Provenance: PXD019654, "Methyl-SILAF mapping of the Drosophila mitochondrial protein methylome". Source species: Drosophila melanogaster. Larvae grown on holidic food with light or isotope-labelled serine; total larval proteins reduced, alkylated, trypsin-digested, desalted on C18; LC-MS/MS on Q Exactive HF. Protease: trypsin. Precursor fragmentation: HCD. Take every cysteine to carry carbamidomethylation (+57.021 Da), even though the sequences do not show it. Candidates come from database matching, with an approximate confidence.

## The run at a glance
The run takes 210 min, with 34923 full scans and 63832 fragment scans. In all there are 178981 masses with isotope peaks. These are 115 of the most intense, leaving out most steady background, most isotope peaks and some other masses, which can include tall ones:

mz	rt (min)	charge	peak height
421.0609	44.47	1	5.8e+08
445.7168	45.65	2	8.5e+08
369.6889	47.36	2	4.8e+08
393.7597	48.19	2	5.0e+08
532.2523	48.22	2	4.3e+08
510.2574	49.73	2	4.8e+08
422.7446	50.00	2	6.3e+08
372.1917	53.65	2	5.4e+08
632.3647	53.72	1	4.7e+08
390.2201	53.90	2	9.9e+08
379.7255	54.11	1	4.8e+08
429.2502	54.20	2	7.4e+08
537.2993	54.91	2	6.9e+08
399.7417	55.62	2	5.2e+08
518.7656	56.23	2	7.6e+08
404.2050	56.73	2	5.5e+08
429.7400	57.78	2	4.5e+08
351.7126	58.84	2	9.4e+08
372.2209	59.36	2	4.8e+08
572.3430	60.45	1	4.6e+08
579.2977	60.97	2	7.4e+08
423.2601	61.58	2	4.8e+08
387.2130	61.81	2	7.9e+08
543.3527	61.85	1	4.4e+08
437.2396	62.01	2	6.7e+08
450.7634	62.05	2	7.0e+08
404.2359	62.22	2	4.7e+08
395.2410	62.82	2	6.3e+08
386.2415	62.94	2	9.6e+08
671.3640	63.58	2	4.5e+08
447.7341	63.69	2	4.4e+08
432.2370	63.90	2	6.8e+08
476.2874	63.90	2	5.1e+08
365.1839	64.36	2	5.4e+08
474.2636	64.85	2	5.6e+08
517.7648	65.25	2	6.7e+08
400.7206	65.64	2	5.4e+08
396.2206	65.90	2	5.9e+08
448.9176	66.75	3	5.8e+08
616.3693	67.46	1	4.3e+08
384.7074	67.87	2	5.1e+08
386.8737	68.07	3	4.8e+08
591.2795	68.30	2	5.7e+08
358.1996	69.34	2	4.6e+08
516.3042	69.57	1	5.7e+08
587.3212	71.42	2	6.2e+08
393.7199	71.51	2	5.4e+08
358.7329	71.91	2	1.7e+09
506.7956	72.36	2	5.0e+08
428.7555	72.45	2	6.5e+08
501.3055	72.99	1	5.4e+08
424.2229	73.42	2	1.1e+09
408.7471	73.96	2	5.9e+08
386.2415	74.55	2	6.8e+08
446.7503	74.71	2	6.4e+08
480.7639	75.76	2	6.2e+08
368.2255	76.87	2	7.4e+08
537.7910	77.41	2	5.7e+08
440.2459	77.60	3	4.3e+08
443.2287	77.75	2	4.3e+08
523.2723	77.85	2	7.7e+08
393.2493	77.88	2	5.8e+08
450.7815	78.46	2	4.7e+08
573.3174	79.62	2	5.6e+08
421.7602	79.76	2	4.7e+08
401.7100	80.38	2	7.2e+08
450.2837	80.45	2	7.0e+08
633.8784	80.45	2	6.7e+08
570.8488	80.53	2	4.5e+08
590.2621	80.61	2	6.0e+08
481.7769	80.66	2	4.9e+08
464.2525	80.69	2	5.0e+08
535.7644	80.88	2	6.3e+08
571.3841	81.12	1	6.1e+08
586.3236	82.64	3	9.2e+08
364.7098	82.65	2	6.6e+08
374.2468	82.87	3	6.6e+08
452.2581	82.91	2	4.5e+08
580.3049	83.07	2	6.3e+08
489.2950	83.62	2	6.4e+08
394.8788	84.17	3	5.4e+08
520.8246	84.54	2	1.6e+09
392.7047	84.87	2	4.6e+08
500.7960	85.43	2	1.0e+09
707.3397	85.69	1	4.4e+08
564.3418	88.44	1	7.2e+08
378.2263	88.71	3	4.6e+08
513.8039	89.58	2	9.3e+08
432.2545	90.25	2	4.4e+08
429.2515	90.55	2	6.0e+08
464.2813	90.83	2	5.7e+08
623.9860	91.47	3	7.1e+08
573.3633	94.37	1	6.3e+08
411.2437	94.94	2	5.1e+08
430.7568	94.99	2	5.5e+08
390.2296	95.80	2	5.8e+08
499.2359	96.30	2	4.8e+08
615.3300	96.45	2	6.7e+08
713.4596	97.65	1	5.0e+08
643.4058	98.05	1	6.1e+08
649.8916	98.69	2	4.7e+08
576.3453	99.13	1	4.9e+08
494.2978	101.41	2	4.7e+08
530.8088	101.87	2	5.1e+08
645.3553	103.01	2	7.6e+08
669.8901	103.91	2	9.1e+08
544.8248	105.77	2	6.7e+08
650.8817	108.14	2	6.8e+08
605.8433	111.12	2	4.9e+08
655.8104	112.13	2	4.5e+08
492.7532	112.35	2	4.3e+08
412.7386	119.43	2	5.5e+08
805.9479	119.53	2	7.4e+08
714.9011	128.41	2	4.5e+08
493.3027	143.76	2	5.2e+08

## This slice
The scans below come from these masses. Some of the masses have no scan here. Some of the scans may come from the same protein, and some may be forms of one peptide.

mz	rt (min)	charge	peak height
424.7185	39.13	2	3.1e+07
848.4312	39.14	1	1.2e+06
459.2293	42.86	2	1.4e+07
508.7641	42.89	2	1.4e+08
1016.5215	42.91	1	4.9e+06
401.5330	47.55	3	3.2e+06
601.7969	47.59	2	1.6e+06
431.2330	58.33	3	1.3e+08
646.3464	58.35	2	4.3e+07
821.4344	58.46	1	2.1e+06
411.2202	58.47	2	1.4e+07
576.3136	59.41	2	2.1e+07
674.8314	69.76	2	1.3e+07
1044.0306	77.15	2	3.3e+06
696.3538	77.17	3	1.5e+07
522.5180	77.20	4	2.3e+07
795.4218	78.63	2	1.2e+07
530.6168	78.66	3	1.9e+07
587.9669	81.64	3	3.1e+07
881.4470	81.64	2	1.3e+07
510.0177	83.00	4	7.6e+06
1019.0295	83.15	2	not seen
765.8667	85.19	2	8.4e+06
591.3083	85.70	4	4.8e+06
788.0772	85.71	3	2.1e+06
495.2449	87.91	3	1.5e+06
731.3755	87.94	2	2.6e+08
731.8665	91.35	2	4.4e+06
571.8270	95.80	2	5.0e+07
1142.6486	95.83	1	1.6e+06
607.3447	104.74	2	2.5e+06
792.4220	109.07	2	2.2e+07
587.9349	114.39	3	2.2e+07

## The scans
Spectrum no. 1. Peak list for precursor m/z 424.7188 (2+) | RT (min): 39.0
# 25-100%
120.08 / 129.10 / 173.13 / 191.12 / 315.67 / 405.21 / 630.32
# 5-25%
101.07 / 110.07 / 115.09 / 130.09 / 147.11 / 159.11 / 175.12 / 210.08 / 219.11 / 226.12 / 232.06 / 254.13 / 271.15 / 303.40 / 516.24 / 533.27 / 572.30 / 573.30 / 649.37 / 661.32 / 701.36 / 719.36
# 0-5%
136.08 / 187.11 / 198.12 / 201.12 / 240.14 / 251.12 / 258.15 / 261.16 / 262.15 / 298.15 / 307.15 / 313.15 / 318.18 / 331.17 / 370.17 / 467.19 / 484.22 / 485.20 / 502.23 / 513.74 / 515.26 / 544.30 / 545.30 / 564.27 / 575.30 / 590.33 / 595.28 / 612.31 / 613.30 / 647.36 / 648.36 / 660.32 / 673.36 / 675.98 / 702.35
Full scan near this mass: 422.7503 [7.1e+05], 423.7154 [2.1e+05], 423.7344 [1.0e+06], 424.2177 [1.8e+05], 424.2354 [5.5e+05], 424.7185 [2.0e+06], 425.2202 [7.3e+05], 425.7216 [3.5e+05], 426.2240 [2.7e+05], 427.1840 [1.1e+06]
Sequence: FAPQSGNK 99%
From: Voltage-dependent anion-selective channel (porin, Q94920)
Labelled peaks:
| m/z | ion |
|---|---|
| 147.11 | y1 |
| 261.16 | y2 |
| 318.18 | y3 |
| 405.21 | y4 |
| 533.27 | y5 |
| 630.32 | y6 |
| 315.67 | y6++ |
| 701.36 | y7 |
| 219.11 | b2 |
| 129.10 | y1-H2O |
| 130.09 | y1-NH3 |
| 515.26 | y5-H2O |
| 516.24 | y5-NH3 |
| 612.31 | y6-H2O |
| 307.15 | y6-NH3++ |
| 191.12 | a2 |
| 198.12 | int(PQ-CO) |
| 226.12 | int(PQ) |
| 313.15 | int(PQS) |
| 370.17 | int(PQSG) |
| 484.22 | int(PQSGN) |
| 101.07 | imm Q |
| 120.08 | imm F |

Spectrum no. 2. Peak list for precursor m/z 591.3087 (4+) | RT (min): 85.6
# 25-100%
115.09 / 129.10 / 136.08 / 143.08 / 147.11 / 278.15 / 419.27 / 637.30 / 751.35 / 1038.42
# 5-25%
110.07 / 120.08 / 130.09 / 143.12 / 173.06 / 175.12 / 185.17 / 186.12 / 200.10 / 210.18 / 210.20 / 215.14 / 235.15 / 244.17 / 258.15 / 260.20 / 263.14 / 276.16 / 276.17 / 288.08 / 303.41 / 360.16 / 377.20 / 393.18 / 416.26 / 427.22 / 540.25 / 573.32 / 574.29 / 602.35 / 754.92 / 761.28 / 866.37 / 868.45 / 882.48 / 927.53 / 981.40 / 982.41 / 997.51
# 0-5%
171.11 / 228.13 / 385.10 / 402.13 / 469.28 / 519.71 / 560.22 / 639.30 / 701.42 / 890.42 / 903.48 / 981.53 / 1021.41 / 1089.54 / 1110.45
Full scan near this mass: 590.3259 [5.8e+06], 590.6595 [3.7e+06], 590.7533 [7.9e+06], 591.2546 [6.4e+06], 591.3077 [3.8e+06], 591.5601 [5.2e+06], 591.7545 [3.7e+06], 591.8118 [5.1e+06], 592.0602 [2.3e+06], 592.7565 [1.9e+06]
Sequence: FKVAYGHENVKADSDVNIDLK 90%
From: Voltage-dependent anion-selective channel (porin, Q94920)
Labelled peaks:
| m/z | ion |
|---|---|
| 147.11 | y1 |
| 260.20 | y2 |
| 602.35 | y5 |
| 701.42 | y6 |
| 903.48 | y8 |
| 1089.54 | y10 |
| 276.17 | b2 |
| 129.10 | y1-H2O |
| 130.09 | y1-NH3 |
| 110.07 | imm H |
| 120.08 | imm F |
| 136.08 | imm Y |

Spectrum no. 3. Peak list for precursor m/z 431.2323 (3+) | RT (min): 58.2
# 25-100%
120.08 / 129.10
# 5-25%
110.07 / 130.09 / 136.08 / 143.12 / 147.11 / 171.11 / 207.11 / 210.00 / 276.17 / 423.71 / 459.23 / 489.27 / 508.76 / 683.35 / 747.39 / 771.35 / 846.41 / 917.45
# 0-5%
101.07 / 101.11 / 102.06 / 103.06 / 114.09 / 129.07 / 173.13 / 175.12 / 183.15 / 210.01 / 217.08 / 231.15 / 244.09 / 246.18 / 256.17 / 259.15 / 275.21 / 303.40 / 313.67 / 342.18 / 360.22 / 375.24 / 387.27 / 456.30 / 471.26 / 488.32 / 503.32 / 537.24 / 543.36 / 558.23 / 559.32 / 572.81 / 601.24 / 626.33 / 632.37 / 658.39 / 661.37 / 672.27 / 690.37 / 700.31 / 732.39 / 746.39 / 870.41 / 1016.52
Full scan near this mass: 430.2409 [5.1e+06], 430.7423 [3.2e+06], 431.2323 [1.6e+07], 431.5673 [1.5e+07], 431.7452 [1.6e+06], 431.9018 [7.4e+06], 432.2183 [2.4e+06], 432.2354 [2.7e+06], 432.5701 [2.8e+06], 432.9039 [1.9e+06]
Sequence: FKVAYGHENVK 99%
From: Voltage-dependent anion-selective channel (porin, Q94920)
Labelled peaks:
| m/z | ion |
|---|---|
| 147.11 | y1 |
| 246.18 | y2 |
| 360.22 | y3 |
| 489.27 | y4 |
| 626.33 | y5 |
| 313.67 | y5++ |
| 683.35 | y6 |
| 342.18 | y6++ |
| 846.41 | y7 |
| 423.71 | y7++ |
| 917.45 | y8 |
| 459.23 | y8++ |
| 1016.52 | y9 |
| 508.76 | y9++ |
| 572.81 | y10++ |
| 276.17 | b2 |
| 375.24 | b3 |
| 129.10 | y1-H2O |
| 130.09 | y1-NH3 |
| 471.26 | y4-H2O |
| 259.15 | b2-NH3 |
| 143.12 | int(VA-CO) |
| 171.11 | int(VA) |
| 244.09 | int(EN) |
| 101.11 | imm K |
| 102.06 | imm E |
| 110.07 | imm H |
| 120.08 | imm F |
| 136.08 | imm Y |

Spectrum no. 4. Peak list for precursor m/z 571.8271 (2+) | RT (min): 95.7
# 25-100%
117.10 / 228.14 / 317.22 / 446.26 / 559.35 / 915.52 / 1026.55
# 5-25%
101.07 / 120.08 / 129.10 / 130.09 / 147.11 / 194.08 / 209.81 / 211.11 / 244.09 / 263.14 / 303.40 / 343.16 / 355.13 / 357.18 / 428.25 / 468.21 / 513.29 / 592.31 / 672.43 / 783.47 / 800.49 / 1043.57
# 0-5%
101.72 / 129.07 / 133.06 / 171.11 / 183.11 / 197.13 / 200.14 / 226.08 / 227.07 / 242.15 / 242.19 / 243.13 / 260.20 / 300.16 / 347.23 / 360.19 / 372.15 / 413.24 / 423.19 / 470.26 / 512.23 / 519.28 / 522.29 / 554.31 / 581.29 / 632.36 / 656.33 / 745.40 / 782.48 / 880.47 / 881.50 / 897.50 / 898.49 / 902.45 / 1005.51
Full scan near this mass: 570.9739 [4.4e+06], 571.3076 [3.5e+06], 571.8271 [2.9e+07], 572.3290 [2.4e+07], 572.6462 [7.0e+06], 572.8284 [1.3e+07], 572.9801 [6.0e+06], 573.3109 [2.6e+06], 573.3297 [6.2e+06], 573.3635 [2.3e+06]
Sequence: VQDQLLEGLK 99%
From: Voltage-dependent anion-selective channel (porin, Q94920)
Labelled peaks:
| m/z | ion |
|---|---|
| 147.11 | y1 |
| 260.20 | y2 |
| 317.22 | y3 |
| 446.26 | y4 |
| 559.35 | y5 |
| 672.43 | y6 |
| 800.49 | y7 |
| 915.52 | y8 |
| 1043.57 | y9 |
| 522.29 | y9++ |
| 228.14 | b2 |
| 343.16 | b3 |
| 129.10 | y1-H2O |
| 130.09 | y1-NH3 |
| 242.19 | y2-H2O |
| 428.25 | y4-H2O |
| 782.48 | y7-H2O |
| 783.47 | y7-NH3 |
| 898.49 | y8-NH3 |
| 1026.55 | y9-NH3 |
| 513.29 | y9-H2O++ |
| 211.11 | b2-NH3 |
| 200.14 | a2 |
| 171.11 | int(GL) |
| 242.15 | int(QL) |
| 243.13 | int(LE) |
| 244.09 | int(QD) |
| 300.16 | int(LEG) |
| 357.18 | int(DQL) |
| 372.15 | int(QDQ) |
| 413.24 | int(LLEG) |
| 470.26 | int(DQLL) |
| 101.07 | imm Q |

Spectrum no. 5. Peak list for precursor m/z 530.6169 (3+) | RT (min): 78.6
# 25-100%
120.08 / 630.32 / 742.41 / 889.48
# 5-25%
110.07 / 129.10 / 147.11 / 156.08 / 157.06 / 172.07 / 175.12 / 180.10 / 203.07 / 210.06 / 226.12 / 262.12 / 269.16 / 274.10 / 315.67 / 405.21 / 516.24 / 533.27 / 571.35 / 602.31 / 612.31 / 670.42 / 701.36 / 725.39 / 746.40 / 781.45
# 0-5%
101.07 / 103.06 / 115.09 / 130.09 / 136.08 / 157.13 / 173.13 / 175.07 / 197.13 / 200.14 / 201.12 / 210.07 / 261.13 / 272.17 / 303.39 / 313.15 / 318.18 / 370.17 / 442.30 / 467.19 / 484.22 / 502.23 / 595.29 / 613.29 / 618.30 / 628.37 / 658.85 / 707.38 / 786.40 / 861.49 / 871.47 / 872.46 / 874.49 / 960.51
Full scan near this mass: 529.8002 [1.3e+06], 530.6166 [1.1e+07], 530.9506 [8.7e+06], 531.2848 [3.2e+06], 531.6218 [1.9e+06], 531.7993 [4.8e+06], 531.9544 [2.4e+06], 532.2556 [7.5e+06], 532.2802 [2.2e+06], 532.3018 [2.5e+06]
Compared with scan 1, this peptide measures about 741.41 Da heavier. Recurring here: scan 1's y1, y3, y4, y5, y6, y6++ and y7. Shifted by that mass: that scan's b2 to 960.51 (b9 here).
Sequence: KLSLEGNFAPQSGNK 99%
From: Voltage-dependent anion-selective channel (porin, Q94920)
Labelled peaks:
| m/z | ion |
|---|---|
| 147.11 | y1 |
| 318.18 | y3 |
| 405.21 | y4 |
| 533.27 | y5 |
| 630.32 | y6 |
| 315.67 | y6++ |
| 701.36 | y7 |
| 442.30 | b4 |
| 571.35 | b5 |
| 628.37 | b6 |
| 742.41 | b7 |
| 889.48 | b8 |
| 960.51 | b9 |
| 129.10 | y1-H2O |
| 130.09 | y1-NH3 |
| 516.24 | y5-NH3 |
| 612.31 | y6-H2O |
| 613.29 | y6-NH3 |
| 725.39 | b7-NH3 |
| 871.47 | b8-H2O |
| 872.46 | b8-NH3 |
| 861.49 | a8 |
| 172.07 | int(GN) |
| 173.13 | int(LS-CO) |
| 201.12 | int(LS) |
| 226.12 | int(PQ) |
| 262.12 | int(NF) |
| 313.15 | int(PQS) |
| 370.17 | int(PQSG) |
| 484.22 | int(PQSGN) |
| 101.07 | imm Q |
| 120.08 | imm F |

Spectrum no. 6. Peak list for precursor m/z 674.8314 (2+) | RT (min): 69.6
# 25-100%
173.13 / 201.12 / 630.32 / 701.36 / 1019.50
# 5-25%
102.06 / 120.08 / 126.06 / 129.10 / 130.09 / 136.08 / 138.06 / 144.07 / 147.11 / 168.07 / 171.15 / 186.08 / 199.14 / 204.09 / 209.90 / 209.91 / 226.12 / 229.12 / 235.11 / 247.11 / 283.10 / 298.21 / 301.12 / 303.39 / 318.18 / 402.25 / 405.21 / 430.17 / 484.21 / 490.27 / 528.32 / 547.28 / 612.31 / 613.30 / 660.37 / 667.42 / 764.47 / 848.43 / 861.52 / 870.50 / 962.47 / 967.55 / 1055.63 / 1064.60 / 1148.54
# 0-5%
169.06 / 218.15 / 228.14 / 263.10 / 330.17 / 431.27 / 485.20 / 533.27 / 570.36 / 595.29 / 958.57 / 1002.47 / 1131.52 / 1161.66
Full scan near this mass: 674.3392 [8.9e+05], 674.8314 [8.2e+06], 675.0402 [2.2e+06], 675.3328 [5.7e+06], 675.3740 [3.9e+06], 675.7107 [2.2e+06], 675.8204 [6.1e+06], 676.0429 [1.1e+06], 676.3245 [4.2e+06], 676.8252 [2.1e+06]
Against scan 5, this peptide measures about 241.18 Da lighter. The peaks in common include scan 5's y1, y3, y4, y5, y6 and y7. Moved by the same mass: scan 5's b4 to 201.12 (b2 here), b5 to 330.17 (b3 here).
Sequence: SLEGNFAPQSGNK 99%
From: Voltage-dependent anion-selective channel (porin, Q94920)
Labelled peaks:
| m/z | ion |
|---|---|
| 147.11 | y1 |
| 318.18 | y3 |
| 405.21 | y4 |
| 533.27 | y5 |
| 630.32 | y6 |
| 701.36 | y7 |
| 848.43 | y8 |
| 962.47 | y9 |
| 1019.50 | y10 |
| 1148.54 | y11 |
| 201.12 | b2 |
| 330.17 | b3 |
| 129.10 | y1-H2O |
| 130.09 | y1-NH3 |
| 612.31 | y6-H2O |
| 613.30 | y6-NH3 |
| 1002.47 | y10-NH3 |
| 1131.52 | y11-NH3 |
| 484.21 | b5-NH3 |
| 173.13 | a2 |
| 226.12 | int(PQ) |
| 283.10 | int(EGN-H2O) |
| 301.12 | int(EGN) |
| 102.06 | imm E |
| 120.08 | imm F |

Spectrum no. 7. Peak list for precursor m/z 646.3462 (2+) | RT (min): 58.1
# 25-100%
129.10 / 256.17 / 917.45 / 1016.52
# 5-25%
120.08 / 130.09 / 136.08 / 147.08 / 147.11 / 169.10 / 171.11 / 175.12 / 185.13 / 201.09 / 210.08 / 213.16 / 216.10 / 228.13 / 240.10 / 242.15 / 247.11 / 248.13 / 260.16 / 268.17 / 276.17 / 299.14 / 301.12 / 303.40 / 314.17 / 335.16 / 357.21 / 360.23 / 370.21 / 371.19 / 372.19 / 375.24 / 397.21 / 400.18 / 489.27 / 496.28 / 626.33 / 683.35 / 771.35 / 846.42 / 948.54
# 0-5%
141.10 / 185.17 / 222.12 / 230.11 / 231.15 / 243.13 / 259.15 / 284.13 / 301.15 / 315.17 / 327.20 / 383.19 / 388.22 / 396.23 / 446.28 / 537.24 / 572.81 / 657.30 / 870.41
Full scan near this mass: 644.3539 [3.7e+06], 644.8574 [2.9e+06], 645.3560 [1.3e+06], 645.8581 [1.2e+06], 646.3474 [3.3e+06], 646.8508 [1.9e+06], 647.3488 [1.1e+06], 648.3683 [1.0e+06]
The same neutral mass as scan 3, at another charge and at about the same time. The peaks in common include scan 3's y3, y4, y5, y6, y7, y8, y9 and y10++.
Sequence: FKVAYGHENVK 99%
From: Voltage-dependent anion-selective channel (porin, Q94920)
Labelled peaks:
| m/z | ion |
|---|---|
| 147.11 | y1 |
| 360.23 | y3 |
| 489.27 | y4 |
| 626.33 | y5 |
| 683.35 | y6 |
| 846.42 | y7 |
| 917.45 | y8 |
| 1016.52 | y9 |
| 572.81 | y10++ |
| 276.17 | b2 |
| 375.24 | b3 |
| 446.28 | b4 |
| 129.10 | y1-H2O |
| 130.09 | y1-NH3 |
| 259.15 | b2-NH3 |
| 120.08 | imm F |
| 136.08 | imm Y |

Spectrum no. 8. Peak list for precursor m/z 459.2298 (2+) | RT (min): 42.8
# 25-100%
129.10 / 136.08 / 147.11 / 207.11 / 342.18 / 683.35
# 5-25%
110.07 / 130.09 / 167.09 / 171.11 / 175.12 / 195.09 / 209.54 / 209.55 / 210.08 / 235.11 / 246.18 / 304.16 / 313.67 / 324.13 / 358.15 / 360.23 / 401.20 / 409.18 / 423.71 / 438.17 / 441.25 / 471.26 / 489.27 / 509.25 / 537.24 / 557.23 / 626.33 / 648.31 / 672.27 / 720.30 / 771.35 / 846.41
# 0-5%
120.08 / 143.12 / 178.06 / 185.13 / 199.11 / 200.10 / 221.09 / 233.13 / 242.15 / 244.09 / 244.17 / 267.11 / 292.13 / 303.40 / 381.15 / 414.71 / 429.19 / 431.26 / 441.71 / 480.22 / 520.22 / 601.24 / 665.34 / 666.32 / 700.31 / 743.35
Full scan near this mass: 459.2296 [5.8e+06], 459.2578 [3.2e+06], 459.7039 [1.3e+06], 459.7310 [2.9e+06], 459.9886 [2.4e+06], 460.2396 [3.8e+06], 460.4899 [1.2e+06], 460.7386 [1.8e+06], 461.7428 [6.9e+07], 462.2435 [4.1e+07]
Against scan 3, the neutral mass is about 374.23 Da lighter. The peaks in common include scan 3's y3, y4, y5, y5++, y6, y6++, y7 and y7++.
Sequence: AYGHENVK 99%
From: Voltage-dependent anion-selective channel (porin, Q94920)
Labelled peaks:
| m/z | ion |
|---|---|
| 147.11 | y1 |
| 246.18 | y2 |
| 360.23 | y3 |
| 489.27 | y4 |
| 626.33 | y5 |
| 313.67 | y5++ |
| 683.35 | y6 |
| 342.18 | y6++ |
| 846.41 | y7 |
| 423.71 | y7++ |
| 235.11 | b2 |
| 292.13 | b3 |
| 429.19 | b4 |
| 672.27 | b6 |
| 771.35 | b7 |
| 129.10 | y1-H2O |
| 130.09 | y1-NH3 |
| 471.26 | y4-H2O |
| 665.34 | y6-H2O |
| 666.32 | y6-NH3 |
| 414.71 | y7-H2O++ |
| 207.11 | a2 |
| 401.20 | a4 |
| 743.35 | a7 |
| 167.09 | int(GH-CO) |
| 195.09 | int(GH) |
| 221.09 | int(YG) |
| 244.09 | int(EN) |
| 267.11 | int(HE) |
| 324.13 | int(GHE) |
| 358.15 | int(YGH) |
| 381.15 | int(HEN) |
| 438.17 | int(GHEN) |
| 480.22 | int(HENV) |
| 110.07 | imm H |
| 136.08 | imm Y |

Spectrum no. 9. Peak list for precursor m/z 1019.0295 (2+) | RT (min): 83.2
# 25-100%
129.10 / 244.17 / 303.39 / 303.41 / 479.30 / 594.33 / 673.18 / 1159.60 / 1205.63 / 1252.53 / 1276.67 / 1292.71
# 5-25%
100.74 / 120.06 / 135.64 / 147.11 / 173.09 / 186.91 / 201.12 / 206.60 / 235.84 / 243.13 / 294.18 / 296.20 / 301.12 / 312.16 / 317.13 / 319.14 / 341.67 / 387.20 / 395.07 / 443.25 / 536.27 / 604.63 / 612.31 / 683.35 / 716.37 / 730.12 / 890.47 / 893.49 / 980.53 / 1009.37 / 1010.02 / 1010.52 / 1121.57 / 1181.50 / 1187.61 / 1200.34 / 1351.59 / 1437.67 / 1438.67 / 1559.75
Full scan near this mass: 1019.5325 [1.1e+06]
Sequence: LSLEGNFAPQSGNKN[Deamidated]GKFK 98%
From: Voltage-dependent anion-selective channel (porin, Q94920)
Labelled peaks:
| m/z | ion |
|---|---|
| 147.11 | y1 |
| 294.18 | y2 |
| 479.30 | y4 |
| 594.33 | y5 |
| 893.49 | y8 |
| 1205.63 | y11 |
| 1276.67 | y12 |
| 201.12 | b2 |
| 443.25 | b4 |
| 129.10 | y1-H2O |
| 1187.61 | y11-H2O |
| 296.20 | b3-H2O |
| 1010.02 | p-H2O++ |
| 1010.52 | p-NH3++ |
| 301.12 | int(EGN) |
| 319.14 | int(GNF) |
| 387.20 | int(SGNK) |
| 612.31 | int(PQSGNK) |

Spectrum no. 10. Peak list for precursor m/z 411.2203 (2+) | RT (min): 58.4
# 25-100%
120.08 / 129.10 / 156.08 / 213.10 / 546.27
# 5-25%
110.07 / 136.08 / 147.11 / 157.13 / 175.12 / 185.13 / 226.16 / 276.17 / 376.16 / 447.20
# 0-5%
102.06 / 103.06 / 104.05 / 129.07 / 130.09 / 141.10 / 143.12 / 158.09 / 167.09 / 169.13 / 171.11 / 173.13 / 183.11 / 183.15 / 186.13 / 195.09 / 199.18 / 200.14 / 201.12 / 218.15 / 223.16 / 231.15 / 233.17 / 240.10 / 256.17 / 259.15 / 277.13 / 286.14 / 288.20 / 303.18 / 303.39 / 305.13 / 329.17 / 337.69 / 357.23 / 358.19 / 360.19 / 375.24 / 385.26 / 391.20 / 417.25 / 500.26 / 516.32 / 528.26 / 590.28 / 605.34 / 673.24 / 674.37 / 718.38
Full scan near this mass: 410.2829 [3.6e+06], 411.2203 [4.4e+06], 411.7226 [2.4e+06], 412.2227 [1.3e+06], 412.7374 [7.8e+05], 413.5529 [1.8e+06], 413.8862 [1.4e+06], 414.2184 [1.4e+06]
Compared with scan 3, the neutral mass is about 470.25 Da lighter. The peaks in common include scan 3's b2 and b3. Shifted by that mass: scan 3's y5 to 156.08 (y1 here), y6 to 213.10 (y2 here), y7 to 376.16 (y3 here), y8 to 447.20 (y4 here), y9 to 546.27 (y5 here).
Sequence: FKVAYGH 99%
From: Voltage-dependent anion-selective channel (porin, Q94920)
Labelled peaks:
| m/z | ion |
|---|---|
| 156.08 | y1 |
| 213.10 | y2 |
| 376.16 | y3 |
| 447.20 | y4 |
| 546.27 | y5 |
| 674.37 | y6 |
| 337.69 | y6++ |
| 276.17 | b2 |
| 375.24 | b3 |
| 195.09 | y2-H2O |
| 329.17 | y6-NH3++ |
| 259.15 | b2-NH3 |
| 357.23 | b3-H2O |
| 143.12 | int(VA-CO) |
| 171.11 | int(VA) |
| 391.20 | int(VAYG) |
| 110.07 | imm H |
| 120.08 | imm F |
| 136.08 | imm Y |

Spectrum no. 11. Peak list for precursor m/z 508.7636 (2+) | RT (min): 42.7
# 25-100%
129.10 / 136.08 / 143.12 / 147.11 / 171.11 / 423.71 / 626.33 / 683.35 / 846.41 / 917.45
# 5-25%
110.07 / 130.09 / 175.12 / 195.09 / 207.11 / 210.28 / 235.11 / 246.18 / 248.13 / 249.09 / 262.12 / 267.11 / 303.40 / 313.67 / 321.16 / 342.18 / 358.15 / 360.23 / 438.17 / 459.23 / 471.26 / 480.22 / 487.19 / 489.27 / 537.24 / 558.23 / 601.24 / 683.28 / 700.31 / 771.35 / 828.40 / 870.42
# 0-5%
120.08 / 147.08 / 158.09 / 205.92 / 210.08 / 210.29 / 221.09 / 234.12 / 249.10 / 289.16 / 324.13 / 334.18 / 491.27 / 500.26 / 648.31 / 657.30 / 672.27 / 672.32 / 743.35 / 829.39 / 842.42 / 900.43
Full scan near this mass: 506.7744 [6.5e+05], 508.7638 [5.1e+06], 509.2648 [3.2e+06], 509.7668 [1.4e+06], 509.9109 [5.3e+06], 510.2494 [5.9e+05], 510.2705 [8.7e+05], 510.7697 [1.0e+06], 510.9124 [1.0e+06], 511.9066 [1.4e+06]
Relative to scan 8, this peptide measures about 99.07 Da heavier. The two peak together, so the shorter may have broken off the longer in the ion source. Shared peaks include scan 8's y3, y4, y5, y5++, y6, y6++, y7 and y7++. Shifted by that mass: scan 8's b2 to 334.18 (b3 here), b6 to 771.35 (b7 here), b7 to 870.42 (b8 here).
Sequence: VAYGHENVK 99%
From: Voltage-dependent anion-selective channel (porin, Q94920)
Labelled peaks:
| m/z | ion |
|---|---|
| 147.11 | y1 |
| 246.18 | y2 |
| 360.23 | y3 |
| 489.27 | y4 |
| 626.33 | y5 |
| 313.67 | y5++ |
| 683.35 | y6 |
| 342.18 | y6++ |
| 846.41 | y7 |
| 423.71 | y7++ |
| 917.45 | y8 |
| 459.23 | y8++ |
| 171.11 | b2 |
| 334.18 | b3 |
| 657.30 | b6 |
| 771.35 | b7 |
| 870.42 | b8 |
| 129.10 | y1-H2O |
| 130.09 | y1-NH3 |
| 471.26 | y4-H2O |
| 828.40 | y7-H2O |
| 829.39 | y7-NH3 |
| 900.43 | y8-NH3 |
| 143.12 | a2 |
| 743.35 | a7 |
| 842.42 | a8 |
| 195.09 | int(GH) |
| 207.11 | int(AY-CO) |
| 221.09 | int(YG) |
| 235.11 | int(AY) |
| 249.10 | int(HE-H2O) |
| 267.11 | int(HE) |
| 324.13 | int(GHE) |
| 358.15 | int(YGH) |
| 438.17 | int(GHEN) |
| 480.22 | int(HENV) |
| 487.19 | int(YGHE) |
| 110.07 | imm H |
| 136.08 | imm Y |

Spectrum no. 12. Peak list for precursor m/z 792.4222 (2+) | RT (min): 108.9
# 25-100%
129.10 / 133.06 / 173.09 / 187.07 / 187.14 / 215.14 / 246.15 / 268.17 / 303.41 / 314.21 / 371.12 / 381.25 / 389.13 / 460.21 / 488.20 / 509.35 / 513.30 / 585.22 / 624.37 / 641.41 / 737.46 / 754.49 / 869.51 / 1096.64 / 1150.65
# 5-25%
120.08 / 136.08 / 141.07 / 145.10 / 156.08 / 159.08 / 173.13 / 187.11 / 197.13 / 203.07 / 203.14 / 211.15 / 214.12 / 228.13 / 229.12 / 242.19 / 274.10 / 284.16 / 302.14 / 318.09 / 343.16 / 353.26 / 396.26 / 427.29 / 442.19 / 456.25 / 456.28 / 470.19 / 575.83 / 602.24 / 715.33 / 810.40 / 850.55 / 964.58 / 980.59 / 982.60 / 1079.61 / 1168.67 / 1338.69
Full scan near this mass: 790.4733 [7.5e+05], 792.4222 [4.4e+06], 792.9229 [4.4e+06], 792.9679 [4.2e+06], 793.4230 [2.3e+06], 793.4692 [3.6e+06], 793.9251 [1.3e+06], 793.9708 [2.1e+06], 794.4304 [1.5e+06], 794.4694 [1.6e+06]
Sequence: ADSDVNIDLKGPLIN 99%
From: Voltage-dependent anion-selective channel (porin, Q94920)
Labelled peaks:
| m/z | ion |
|---|---|
| 133.06 | y1 |
| 246.15 | y2 |
| 456.28 | y4 |
| 513.30 | y5 |
| 641.41 | y6 |
| 754.49 | y7 |
| 869.51 | y8 |
| 982.60 | y9 |
| 1096.64 | y10 |
| 187.07 | b2 |
| 274.10 | b3 |
| 389.13 | b4 |
| 488.20 | b5 |
| 602.24 | b6 |
| 715.33 | b7 |
| 1338.69 | b13 |
| 228.13 | y2-H2O |
| 229.12 | y2-NH3 |
| 624.37 | y6-NH3 |
| 737.46 | y7-NH3 |
| 964.58 | y9-H2O |
| 1079.61 | y10-NH3 |
| 371.12 | b4-H2O |
| 470.19 | b5-H2O |
| 585.22 | b6-NH3 |
| 159.08 | a2 |
| 460.21 | a5 |
| 203.07 | int(DS) |
| 211.15 | int(PL) |
| 214.12 | int(VN) |
| 242.19 | int(LK) |
| 268.17 | int(GPL) |
| 302.14 | int(SDV) |
| 318.09 | int(DSD) |
| 343.16 | int(NID) |
| 381.25 | int(GPLI) |
| 396.26 | int(LKGP) |
| 456.25 | int(NIDL) |

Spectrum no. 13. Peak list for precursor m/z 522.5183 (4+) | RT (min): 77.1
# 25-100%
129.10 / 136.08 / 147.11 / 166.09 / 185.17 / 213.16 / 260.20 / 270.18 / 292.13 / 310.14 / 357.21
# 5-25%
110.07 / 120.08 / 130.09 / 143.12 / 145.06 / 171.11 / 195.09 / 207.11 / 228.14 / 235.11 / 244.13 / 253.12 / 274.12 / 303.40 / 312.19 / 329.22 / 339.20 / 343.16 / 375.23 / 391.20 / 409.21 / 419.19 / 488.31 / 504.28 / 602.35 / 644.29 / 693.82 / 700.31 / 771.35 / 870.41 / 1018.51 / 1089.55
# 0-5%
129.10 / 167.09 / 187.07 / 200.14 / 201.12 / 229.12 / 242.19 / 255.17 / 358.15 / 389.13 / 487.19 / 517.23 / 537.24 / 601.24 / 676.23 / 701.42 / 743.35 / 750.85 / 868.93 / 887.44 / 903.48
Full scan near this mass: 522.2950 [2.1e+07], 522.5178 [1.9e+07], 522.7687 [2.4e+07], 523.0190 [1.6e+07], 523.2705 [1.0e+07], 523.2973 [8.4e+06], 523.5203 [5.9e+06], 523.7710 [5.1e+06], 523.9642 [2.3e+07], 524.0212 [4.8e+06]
Relative to scan 2, this peptide measures about 275.16 Da lighter. Recurring here: that scan's y1, y2, y5, y6, y8 and y10.
Sequence: VAYGHENVKADSDVNIDLK 99%
From: Voltage-dependent anion-selective channel (porin, Q94920)
Labelled peaks:
| m/z | ion |
|---|---|
| 147.11 | y1 |
| 260.20 | y2 |
| 375.23 | y3 |
| 488.31 | y4 |
| 602.35 | y5 |
| 701.42 | y6 |
| 903.48 | y8 |
| 1018.51 | y9 |
| 1089.55 | y10 |
| 171.11 | b2 |
| 391.20 | b4 |
| 771.35 | b7 |
| 870.41 | b8 |
| 693.82 | b13++ |
| 743.35 | b14++ |
| 129.10 | y1-H2O |
| 130.09 | y1-NH3 |
| 242.19 | y2-H2O |
| 357.21 | y3-H2O |
| 868.93 | y16-NH3++ |
| 143.12 | a2 |
| 292.13 | int(AYG) |
| 343.16 | int(ENV) |
| 358.15 | int(YGH) |
| 389.13 | int(ADSD) |
| 487.19 | int(YGHE) |
| 110.07 | imm H |
| 136.08 | imm Y |

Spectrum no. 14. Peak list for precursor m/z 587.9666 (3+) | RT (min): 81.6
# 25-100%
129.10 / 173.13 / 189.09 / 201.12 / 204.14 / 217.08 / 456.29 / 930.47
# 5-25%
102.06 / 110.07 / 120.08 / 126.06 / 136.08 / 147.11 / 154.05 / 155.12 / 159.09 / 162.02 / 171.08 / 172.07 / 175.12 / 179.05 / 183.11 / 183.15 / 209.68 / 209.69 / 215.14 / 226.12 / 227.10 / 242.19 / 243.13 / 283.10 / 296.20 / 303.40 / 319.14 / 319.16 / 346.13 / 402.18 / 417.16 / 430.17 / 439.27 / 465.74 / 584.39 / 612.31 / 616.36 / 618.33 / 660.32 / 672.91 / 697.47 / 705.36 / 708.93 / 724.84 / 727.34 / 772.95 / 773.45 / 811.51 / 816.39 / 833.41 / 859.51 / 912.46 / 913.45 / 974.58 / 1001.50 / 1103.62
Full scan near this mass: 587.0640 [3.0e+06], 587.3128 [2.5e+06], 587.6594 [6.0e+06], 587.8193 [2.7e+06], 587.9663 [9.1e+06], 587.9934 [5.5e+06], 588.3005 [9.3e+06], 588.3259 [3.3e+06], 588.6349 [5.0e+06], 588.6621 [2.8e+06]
Relative to scan 9, this peptide measures about 275.17 Da lighter. The peaks in common include scan 9's b2 and y1. Shifted by that mass: that scan's y4 to 204.14 (y2 here), y5 to 319.16 (y3 here), y8 to 618.33 (y6 here), y11 to 930.47 (y9 here), y12 to 1001.50 (y10 here).
Sequence: LSLEGNFAPQSGNKN[Deamidated]GK 98%
From: Voltage-dependent anion-selective channel (porin, Q94920)
Labelled peaks:
| m/z | ion |
|---|---|
| 147.11 | y1 |
| 204.14 | y2 |
| 319.16 | y3 |
| 618.33 | y6 |
| 705.36 | y7 |
| 833.41 | y8 |
| 930.47 | y9 |
| 465.74 | y9++ |
| 1001.50 | y10 |
| 660.32 | y13++ |
| 724.84 | y14++ |
| 201.12 | b2 |
| 129.10 | y1-H2O |
| 816.39 | y8-NH3 |
| 913.45 | y9-NH3 |
| 183.11 | b2-H2O |
| 296.20 | b3-H2O |
| 912.46 | b9-NH3 |
| 173.13 | a2 |
| 319.14 | int(GNF) |
| 612.31 | int(PQSGNK) |
| 102.06 | imm E |
| 120.08 | imm F |

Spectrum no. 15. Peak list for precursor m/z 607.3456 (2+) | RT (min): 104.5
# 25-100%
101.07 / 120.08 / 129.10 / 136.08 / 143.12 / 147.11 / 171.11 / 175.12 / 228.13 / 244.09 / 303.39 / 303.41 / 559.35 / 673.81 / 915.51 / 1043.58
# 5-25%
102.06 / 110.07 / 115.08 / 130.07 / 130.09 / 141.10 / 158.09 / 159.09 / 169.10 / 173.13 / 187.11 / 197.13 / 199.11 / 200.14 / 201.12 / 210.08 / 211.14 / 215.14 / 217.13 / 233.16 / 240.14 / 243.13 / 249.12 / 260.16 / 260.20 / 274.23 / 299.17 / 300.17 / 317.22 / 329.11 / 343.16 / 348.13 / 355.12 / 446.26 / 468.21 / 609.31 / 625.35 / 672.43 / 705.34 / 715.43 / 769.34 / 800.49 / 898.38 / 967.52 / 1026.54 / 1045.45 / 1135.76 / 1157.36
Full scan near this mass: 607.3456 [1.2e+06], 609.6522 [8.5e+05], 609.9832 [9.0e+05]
Relative to scan 4, the neutral mass is about 71.04 Da heavier. Shared peaks include that scan's y2, y3, y4, y5, y6, y7, y8 and y9. Shifted by that mass: that scan's b2 to 299.17 (b3 here).
Sequence: AVQDQLLEGLK 99%
From: Voltage-dependent anion-selective channel (porin, Q94920)
Labelled peaks:
| m/z | ion |
|---|---|
| 147.11 | y1 |
| 260.20 | y2 |
| 317.22 | y3 |
| 446.26 | y4 |
| 559.35 | y5 |
| 672.43 | y6 |
| 800.49 | y7 |
| 915.51 | y8 |
| 1043.58 | y9 |
| 171.11 | b2 |
| 299.17 | b3 |
| 129.10 | y1-H2O |
| 130.09 | y1-NH3 |
| 1026.54 | y9-NH3 |
| 143.12 | a2 |
| 343.16 | int(VQD) |
| 101.07 | imm Q |
| 102.06 | imm E |

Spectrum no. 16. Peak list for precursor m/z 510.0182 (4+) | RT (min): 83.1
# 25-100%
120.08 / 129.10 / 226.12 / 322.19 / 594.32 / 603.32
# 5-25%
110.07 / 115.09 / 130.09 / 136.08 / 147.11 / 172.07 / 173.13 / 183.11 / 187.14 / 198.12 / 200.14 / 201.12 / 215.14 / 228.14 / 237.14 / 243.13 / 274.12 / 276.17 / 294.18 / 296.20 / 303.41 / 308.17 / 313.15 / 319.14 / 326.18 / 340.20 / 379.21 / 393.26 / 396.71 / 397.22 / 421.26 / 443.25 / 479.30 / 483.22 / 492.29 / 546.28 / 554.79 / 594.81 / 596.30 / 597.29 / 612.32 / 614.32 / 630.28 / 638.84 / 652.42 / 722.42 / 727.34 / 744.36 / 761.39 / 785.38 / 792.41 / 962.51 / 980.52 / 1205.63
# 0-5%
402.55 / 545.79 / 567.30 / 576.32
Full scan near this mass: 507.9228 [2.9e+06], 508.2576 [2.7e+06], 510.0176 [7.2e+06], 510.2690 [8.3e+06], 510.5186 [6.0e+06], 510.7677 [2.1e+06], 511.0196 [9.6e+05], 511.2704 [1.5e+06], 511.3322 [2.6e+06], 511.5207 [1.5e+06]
Same neutral mass as scan 9, in a different charge state and at about the same time. Shared peaks include that scan's b2, b4, y1, y2, y4, y5 and y11.
Sequence: LSLEGNFAPQSGNKN[Deamidated]GKFK 99%
From: Voltage-dependent anion-selective channel (porin, Q94920)
Labelled peaks:
| m/z | ion |
|---|---|
| 147.11 | y1 |
| 294.18 | y2 |
| 479.30 | y4 |
| 594.32 | y5 |
| 722.42 | y6 |
| 980.52 | y9 |
| 554.79 | y10++ |
| 1205.63 | y11 |
| 603.32 | y11++ |
| 402.55 | y11+++ |
| 638.84 | y12++ |
| 201.12 | b2 |
| 443.25 | b4 |
| 614.32 | b6 |
| 761.39 | b7 |
| 129.10 | y1-H2O |
| 130.09 | y1-NH3 |
| 276.17 | y2-H2O |
| 962.51 | y9-H2O |
| 545.79 | y10-H2O++ |
| 546.28 | y10-NH3++ |
| 594.81 | y11-NH3++ |
| 183.11 | b2-H2O |
| 296.20 | b3-H2O |
| 596.30 | b6-H2O |
| 597.29 | b6-NH3 |
| 744.36 | b7-NH3 |
| 173.13 | a2 |
| 172.07 | int(GN) |
| 198.12 | int(PQ-CO) |
| 215.14 | int(LE-CO) |
| 226.12 | int(PQ) |
| 243.13 | int(LE) |
| 313.15 | int(PQS) |
| 319.14 | int(GNF) |
| 120.08 | imm F |

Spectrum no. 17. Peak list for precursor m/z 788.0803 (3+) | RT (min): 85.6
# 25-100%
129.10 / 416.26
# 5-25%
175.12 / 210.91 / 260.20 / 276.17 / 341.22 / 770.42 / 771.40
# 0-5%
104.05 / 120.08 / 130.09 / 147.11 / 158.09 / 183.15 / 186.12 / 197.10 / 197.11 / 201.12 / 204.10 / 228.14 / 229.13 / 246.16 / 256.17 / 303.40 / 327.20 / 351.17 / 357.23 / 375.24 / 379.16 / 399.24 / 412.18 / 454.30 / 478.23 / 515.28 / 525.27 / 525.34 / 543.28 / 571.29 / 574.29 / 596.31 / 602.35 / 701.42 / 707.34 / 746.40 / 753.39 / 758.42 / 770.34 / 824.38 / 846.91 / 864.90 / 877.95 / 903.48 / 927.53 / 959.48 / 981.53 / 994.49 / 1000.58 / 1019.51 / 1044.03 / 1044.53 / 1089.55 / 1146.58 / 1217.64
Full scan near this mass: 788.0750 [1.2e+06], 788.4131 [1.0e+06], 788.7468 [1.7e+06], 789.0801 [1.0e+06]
The same neutral mass as scan 2, at another charge and at about the same time. Recurring here: scan 2's b2, y1, y2, y5, y6, y8 and y10.
Sequence: FKVAYGHENVKADSDVNIDLK 90%
From: Voltage-dependent anion-selective channel (porin, Q94920)
Labelled peaks:
| m/z | ion |
|---|---|
| 147.11 | y1 |
| 260.20 | y2 |
| 602.35 | y5 |
| 701.42 | y6 |
| 903.48 | y8 |
| 1089.55 | y10 |
| 1217.64 | y11 |
| 1044.03 | y19++ |
| 276.17 | b2 |
| 375.24 | b3 |
| 994.49 | b18++ |
| 129.10 | y1-H2O |
| 130.09 | y1-NH3 |
| 771.40 | y14-H2O++ |
| 357.23 | b3-H2O |
| 120.08 | imm F |
| 1044.53 | y19++ 13C |

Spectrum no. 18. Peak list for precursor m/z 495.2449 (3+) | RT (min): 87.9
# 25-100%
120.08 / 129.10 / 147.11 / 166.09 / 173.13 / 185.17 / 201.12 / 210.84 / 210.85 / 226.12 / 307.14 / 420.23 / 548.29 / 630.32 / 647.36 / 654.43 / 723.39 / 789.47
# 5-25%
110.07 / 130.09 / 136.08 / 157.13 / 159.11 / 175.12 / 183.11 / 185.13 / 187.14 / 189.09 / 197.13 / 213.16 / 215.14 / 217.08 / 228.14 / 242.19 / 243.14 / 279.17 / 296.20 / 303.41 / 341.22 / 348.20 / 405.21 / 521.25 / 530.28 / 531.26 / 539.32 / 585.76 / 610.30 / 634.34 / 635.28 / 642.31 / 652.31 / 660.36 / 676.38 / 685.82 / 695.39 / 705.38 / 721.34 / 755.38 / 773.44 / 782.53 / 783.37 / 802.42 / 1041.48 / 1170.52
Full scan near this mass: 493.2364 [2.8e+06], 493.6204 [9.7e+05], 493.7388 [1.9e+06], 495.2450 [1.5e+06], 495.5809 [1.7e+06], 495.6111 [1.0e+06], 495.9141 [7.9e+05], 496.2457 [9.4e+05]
Sequence: unknown

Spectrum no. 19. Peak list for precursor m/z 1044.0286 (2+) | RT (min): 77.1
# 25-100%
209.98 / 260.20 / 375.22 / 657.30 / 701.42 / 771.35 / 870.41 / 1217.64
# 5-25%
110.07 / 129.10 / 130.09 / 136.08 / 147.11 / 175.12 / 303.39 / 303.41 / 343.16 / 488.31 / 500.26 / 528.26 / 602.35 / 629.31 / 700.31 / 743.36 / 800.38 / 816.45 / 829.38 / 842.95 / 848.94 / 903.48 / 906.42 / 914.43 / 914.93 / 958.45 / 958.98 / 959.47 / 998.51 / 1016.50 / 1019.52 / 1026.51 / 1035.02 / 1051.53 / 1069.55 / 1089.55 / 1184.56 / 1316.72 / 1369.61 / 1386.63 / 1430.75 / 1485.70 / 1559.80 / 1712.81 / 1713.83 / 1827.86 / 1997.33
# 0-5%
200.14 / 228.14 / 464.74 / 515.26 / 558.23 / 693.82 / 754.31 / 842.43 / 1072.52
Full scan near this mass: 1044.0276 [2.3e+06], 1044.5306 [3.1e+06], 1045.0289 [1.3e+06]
The same neutral mass as scan 13, at another charge and at about the same time. Shared peaks include that scan's y1, y2, y3, y4, y5, y6, y8 and y10.
Sequence: VAYGHENVKADSDVNIDLK 99%
From: Voltage-dependent anion-selective channel (porin, Q94920)
Labelled peaks:
| m/z | ion |
|---|---|
| 147.11 | y1 |
| 260.20 | y2 |
| 375.22 | y3 |
| 488.31 | y4 |
| 602.35 | y5 |
| 701.42 | y6 |
| 816.45 | y7 |
| 903.48 | y8 |
| 1089.55 | y10 |
| 1217.64 | y11 |
| 1316.72 | y12 |
| 1430.75 | y13 |
| 1559.80 | y14 |
| 848.94 | y15++ |
| 958.98 | y17++ |
| 528.26 | b5 |
| 657.30 | b6 |
| 771.35 | b7 |
| 870.41 | b8 |
| 998.51 | b9 |
| 1069.55 | b10 |
| 1184.56 | b11 |
| 1386.63 | b13 |
| 693.82 | b13++ |
| 1485.70 | b14 |
| 743.36 | b14++ |
| 800.38 | b15++ |
| 1712.81 | b16 |
| 1827.86 | b17 |
| 914.43 | b17++ |
| 129.10 | y1-H2O |
| 130.09 | y1-NH3 |
| 1072.52 | y10-NH3 |
| 754.31 | b7-NH3 |
| 1051.53 | b10-H2O |
| 1369.61 | b13-NH3 |
| 500.26 | a5 |
| 629.31 | a6 |
| 1035.02 | p-H2O++ |
| 200.14 | int(KA) |
| 228.14 | int(NI) |
| 343.16 | int(ENV) |
| 110.07 | imm H |
| 136.08 | imm Y |
| 914.93 | b17++ 13C |
| 959.47 | y17++ 13C |

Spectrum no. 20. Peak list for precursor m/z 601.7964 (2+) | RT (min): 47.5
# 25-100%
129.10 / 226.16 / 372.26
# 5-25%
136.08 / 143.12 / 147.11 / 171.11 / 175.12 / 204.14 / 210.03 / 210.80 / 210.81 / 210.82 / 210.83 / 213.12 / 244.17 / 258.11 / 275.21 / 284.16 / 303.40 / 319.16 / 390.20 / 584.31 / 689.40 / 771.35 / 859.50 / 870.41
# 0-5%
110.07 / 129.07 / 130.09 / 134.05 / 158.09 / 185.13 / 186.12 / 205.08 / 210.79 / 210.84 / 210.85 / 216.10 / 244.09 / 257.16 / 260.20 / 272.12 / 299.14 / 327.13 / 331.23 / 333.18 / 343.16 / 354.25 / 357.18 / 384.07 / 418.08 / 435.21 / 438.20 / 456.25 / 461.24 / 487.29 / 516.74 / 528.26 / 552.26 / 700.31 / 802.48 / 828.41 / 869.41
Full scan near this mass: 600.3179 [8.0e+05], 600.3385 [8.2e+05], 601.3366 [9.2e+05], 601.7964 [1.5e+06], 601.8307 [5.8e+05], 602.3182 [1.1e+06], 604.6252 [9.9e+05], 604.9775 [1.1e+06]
Against scan 11, this peptide measures about 186.07 Da heavier. Recurring here: that scan's b2, b7 and b8. Moved by the same mass, divided by the ion's charge: that scan's y1 to 333.18 (y3 here), y6 to 869.41 (y8 here), y6++ to 435.21 (y8++ here), y7++ to 516.74 (y9++ here), y8++ to 552.26 (y10++ here).
Sequence: VAYGHENVKAD 90%
From: Voltage-dependent anion-selective channel (porin, Q94920)
Labelled peaks:
| m/z | ion |
|---|---|
| 134.05 | y1 |
| 205.08 | y2 |
| 333.18 | y3 |
| 869.41 | y8 |
| 435.21 | y8++ |
| 516.74 | y9++ |
| 552.26 | y10++ |
| 171.11 | b2 |
| 528.26 | b5 |
| 771.35 | b7 |
| 870.41 | b8 |
| 143.12 | a2 |
| 110.07 | imm H |
| 136.08 | imm Y |

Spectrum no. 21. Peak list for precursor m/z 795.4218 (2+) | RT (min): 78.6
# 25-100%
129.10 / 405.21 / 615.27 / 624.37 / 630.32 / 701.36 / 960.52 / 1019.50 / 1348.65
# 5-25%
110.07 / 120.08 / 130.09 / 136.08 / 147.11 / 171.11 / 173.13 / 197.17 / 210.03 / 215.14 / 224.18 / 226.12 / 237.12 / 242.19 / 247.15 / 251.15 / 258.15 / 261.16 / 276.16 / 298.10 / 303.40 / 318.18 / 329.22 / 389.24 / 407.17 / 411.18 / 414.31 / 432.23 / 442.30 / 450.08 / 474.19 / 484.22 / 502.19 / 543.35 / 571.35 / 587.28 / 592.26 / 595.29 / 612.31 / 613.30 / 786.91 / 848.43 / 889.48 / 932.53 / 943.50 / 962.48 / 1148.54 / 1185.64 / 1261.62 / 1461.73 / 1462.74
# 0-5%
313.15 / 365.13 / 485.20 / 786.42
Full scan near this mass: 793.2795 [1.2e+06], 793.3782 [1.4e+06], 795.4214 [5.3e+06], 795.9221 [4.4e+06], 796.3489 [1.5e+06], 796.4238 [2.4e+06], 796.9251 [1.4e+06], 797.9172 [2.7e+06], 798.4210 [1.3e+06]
Same neutral mass as scan 5, in a different charge state and at about the same time. The peaks in common include that scan's b5, b8, b9, y1, y3, y4, y6 and y7.
Sequence: KLSLEGNFAPQSGNK 99%
From: Voltage-dependent anion-selective channel (porin, Q94920)
Labelled peaks:
| m/z | ion |
|---|---|
| 147.11 | y1 |
| 261.16 | y2 |
| 318.18 | y3 |
| 405.21 | y4 |
| 630.32 | y6 |
| 701.36 | y7 |
| 848.43 | y8 |
| 962.48 | y9 |
| 1019.50 | y10 |
| 1148.54 | y11 |
| 1261.62 | y12 |
| 1348.65 | y13 |
| 1461.73 | y14 |
| 242.19 | b2 |
| 329.22 | b3 |
| 442.30 | b4 |
| 571.35 | b5 |
| 889.48 | b8 |
| 960.52 | b9 |
| 1185.64 | b11 |
| 129.10 | y1-H2O |
| 130.09 | y1-NH3 |
| 612.31 | y6-H2O |
| 613.30 | y6-NH3 |
| 224.18 | b2-H2O |
| 943.50 | b9-NH3 |
| 414.31 | a4 |
| 543.35 | a5 |
| 932.53 | a9 |
| 786.42 | p-H2O++ |
| 786.91 | p-NH3++ |
| 226.12 | int(PQ) |
| 313.15 | int(PQS) |
| 484.22 | int(PQSGN) |
| 120.08 | imm F |
| 1462.74 | y14 13C |

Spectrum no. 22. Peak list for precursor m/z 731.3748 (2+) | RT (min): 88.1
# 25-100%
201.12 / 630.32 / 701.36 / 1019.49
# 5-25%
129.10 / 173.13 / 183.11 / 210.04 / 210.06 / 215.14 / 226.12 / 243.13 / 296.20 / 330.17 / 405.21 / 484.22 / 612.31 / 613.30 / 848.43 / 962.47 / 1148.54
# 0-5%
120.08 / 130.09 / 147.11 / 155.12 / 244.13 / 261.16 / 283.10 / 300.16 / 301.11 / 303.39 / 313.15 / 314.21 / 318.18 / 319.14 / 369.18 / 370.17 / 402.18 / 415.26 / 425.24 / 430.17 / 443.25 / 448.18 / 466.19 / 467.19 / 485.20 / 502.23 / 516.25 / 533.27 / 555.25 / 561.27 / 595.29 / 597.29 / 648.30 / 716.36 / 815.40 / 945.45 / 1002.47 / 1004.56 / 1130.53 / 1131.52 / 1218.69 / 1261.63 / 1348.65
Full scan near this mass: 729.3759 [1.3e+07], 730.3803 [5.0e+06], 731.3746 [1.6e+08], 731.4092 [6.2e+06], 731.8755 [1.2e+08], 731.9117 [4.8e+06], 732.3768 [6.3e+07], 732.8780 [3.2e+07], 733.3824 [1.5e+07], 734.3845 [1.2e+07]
Compared with scan 6, the neutral mass is about 113.09 Da heavier. Recurring here: scan 6's y4, y5, y6, y7, y8, y9, y10 and y11. Moved by the same mass: scan 6's b2 to 314.21 (b3 here), b3 to 443.25 (b4 here).
Sequence: LSLEGNFAPQSGNK 99%
From: Voltage-dependent anion-selective channel (porin, Q94920)
Labelled peaks:
| m/z | ion |
|---|---|
| 147.11 | y1 |
| 261.16 | y2 |
| 318.18 | y3 |
| 405.21 | y4 |
| 533.27 | y5 |
| 630.32 | y6 |
| 701.36 | y7 |
| 848.43 | y8 |
| 962.47 | y9 |
| 1019.49 | y10 |
| 1148.54 | y11 |
| 1261.63 | y12 |
| 1348.65 | y13 |
| 201.12 | b2 |
| 314.21 | b3 |
| 443.25 | b4 |
| 129.10 | y1-H2O |
| 130.09 | y1-NH3 |
| 244.13 | y2-NH3 |
| 516.25 | y5-NH3 |
| 612.31 | y6-H2O |
| 613.30 | y6-NH3 |
| 945.45 | y9-NH3 |
| 1002.47 | y10-NH3 |
| 1130.53 | y11-H2O |
| 1131.52 | y11-NH3 |
| 183.11 | b2-H2O |
| 296.20 | b3-H2O |
| 425.24 | b4-H2O |
| 597.29 | b6-NH3 |
| 815.40 | b8-NH3 |
| 173.13 | a2 |
| 415.26 | a4 |
| 215.14 | int(LE-CO) |
| 226.12 | int(PQ) |
| 243.13 | int(LE) |
| 283.10 | int(EGN-H2O) |
| 300.16 | int(LEG) |
| 301.11 | int(EGN) |
| 313.15 | int(PQS) |
| 319.14 | int(GNF) |
| 330.17 | int(SLE) |
| 370.17 | int(PQSG) |
| 448.18 | int(EGNF) |
| 484.22 | int(PQSGN) |
| 120.08 | imm F |

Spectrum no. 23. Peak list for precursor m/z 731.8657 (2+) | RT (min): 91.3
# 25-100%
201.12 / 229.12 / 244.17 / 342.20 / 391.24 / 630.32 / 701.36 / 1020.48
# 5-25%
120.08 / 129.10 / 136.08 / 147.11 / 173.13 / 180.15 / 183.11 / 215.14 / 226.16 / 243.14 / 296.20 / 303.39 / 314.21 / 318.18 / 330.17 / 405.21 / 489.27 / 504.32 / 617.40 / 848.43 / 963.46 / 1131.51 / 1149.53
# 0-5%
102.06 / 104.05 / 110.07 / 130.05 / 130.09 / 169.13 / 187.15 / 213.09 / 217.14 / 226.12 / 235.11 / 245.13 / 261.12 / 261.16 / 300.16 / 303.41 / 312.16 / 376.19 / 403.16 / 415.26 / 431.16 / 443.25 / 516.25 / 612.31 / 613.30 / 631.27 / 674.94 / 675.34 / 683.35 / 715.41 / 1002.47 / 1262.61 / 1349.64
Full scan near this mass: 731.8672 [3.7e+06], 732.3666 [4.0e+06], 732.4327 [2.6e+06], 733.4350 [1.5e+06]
Compared with scan 22, the neutral mass is about 0.98 Da heavier. Recurring here: scan 22's b4, y1, y2, y3, y4, y6, y7 and y8. Shifted by that mass: scan 22's y9 to 963.46, y10 to 1020.48, y11 to 1149.53, y12 to 1262.61, y13 to 1349.64.
Sequence: LSLEGN[Deamidated]FAPQSGNK 99%
From: Voltage-dependent anion-selective channel (porin, Q94920)
Labelled peaks:
| m/z | ion |
|---|---|
| 147.11 | y1 |
| 261.16 | y2 |
| 318.18 | y3 |
| 405.21 | y4 |
| 630.32 | y6 |
| 701.36 | y7 |
| 848.43 | y8 |
| 963.46 | y9 |
| 1020.48 | y10 |
| 1149.53 | y11 |
| 1262.61 | y12 |
| 1349.64 | y13 |
| 201.12 | b2 |
| 314.21 | b3 |
| 443.25 | b4 |
| 129.10 | y1-H2O |
| 130.09 | y1-NH3 |
| 516.25 | y5-NH3 |
| 612.31 | y6-H2O |
| 613.30 | y6-NH3 |
| 683.35 | y7-H2O |
| 1002.47 | y10-H2O |
| 1131.51 | y11-H2O |
| 183.11 | b2-H2O |
| 296.20 | b3-H2O |
| 173.13 | a2 |
| 415.26 | a4 |
| 215.14 | int(LE-CO) |
| 226.12 | int(PQ) |
| 243.14 | int(LE) |
| 300.16 | int(LEG) |
| 312.16 | int(SLE-H2O) |
| 330.17 | int(SLE) |
| 102.06 | imm E |
| 120.08 | imm F |

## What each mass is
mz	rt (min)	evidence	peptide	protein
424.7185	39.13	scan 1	FAPQSGNK	porin
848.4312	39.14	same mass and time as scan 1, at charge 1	FAPQSGNK	porin
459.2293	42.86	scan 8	AYGHENVK	porin
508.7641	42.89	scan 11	VAYGHENVK	porin
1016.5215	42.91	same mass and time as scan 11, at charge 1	VAYGHENVK	porin
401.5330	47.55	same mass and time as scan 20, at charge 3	VAYGHENVKAD	porin
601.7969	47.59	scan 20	VAYGHENVKAD	porin
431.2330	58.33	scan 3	FKVAYGHENVK	porin
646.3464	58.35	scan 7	FKVAYGHENVK	porin
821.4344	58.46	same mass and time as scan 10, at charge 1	FKVAYGH	porin
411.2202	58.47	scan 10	FKVAYGH	porin
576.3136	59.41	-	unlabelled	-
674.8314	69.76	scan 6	SLEGNFAPQSGNK	porin
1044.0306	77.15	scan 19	VAYGHENVKADSDVNIDLK	porin
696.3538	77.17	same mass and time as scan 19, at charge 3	VAYGHENVKADSDVNIDLK	porin
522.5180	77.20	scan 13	VAYGHENVKADSDVNIDLK	porin
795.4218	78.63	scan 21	KLSLEGNFAPQSGNK	porin
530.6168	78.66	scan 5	KLSLEGNFAPQSGNK	porin
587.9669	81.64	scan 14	LSLEGNFAPQSGNKN[Deamidated]GK	porin
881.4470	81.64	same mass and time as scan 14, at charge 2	LSLEGNFAPQSGNKN[Deamidated]GK	porin
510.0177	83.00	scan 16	LSLEGNFAPQSGNKN[Deamidated]GKFK	porin
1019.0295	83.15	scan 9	LSLEGNFAPQSGNKN[Deamidated]GKFK	porin
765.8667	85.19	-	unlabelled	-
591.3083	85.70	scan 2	FKVAYGHENVKADSDVNIDLK	porin
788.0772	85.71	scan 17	FKVAYGHENVKADSDVNIDLK	porin
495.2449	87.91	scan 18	unlabelled	-
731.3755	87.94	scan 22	LSLEGNFAPQSGNK	porin
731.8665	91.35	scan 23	LSLEGN[Deamidated]FAPQSGNK	porin
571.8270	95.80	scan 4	VQDQLLEGLK	porin
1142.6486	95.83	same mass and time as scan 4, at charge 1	VQDQLLEGLK	porin
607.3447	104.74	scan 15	AVQDQLLEGLK	porin
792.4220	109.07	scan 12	ADSDVNIDLKGPLIN	porin
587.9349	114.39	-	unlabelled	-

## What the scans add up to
- Scans 1, 2, 3, 4, 5, 6, 7, 8, 9, 10, 11, 12, 13, 14, 15, 16, 17, 19, 20, 21, 22 and 23: 16 peptides of Voltage-dependent anion-selective channel (porin, Q94920). These scans cover residues 85-138 of its 282 residues.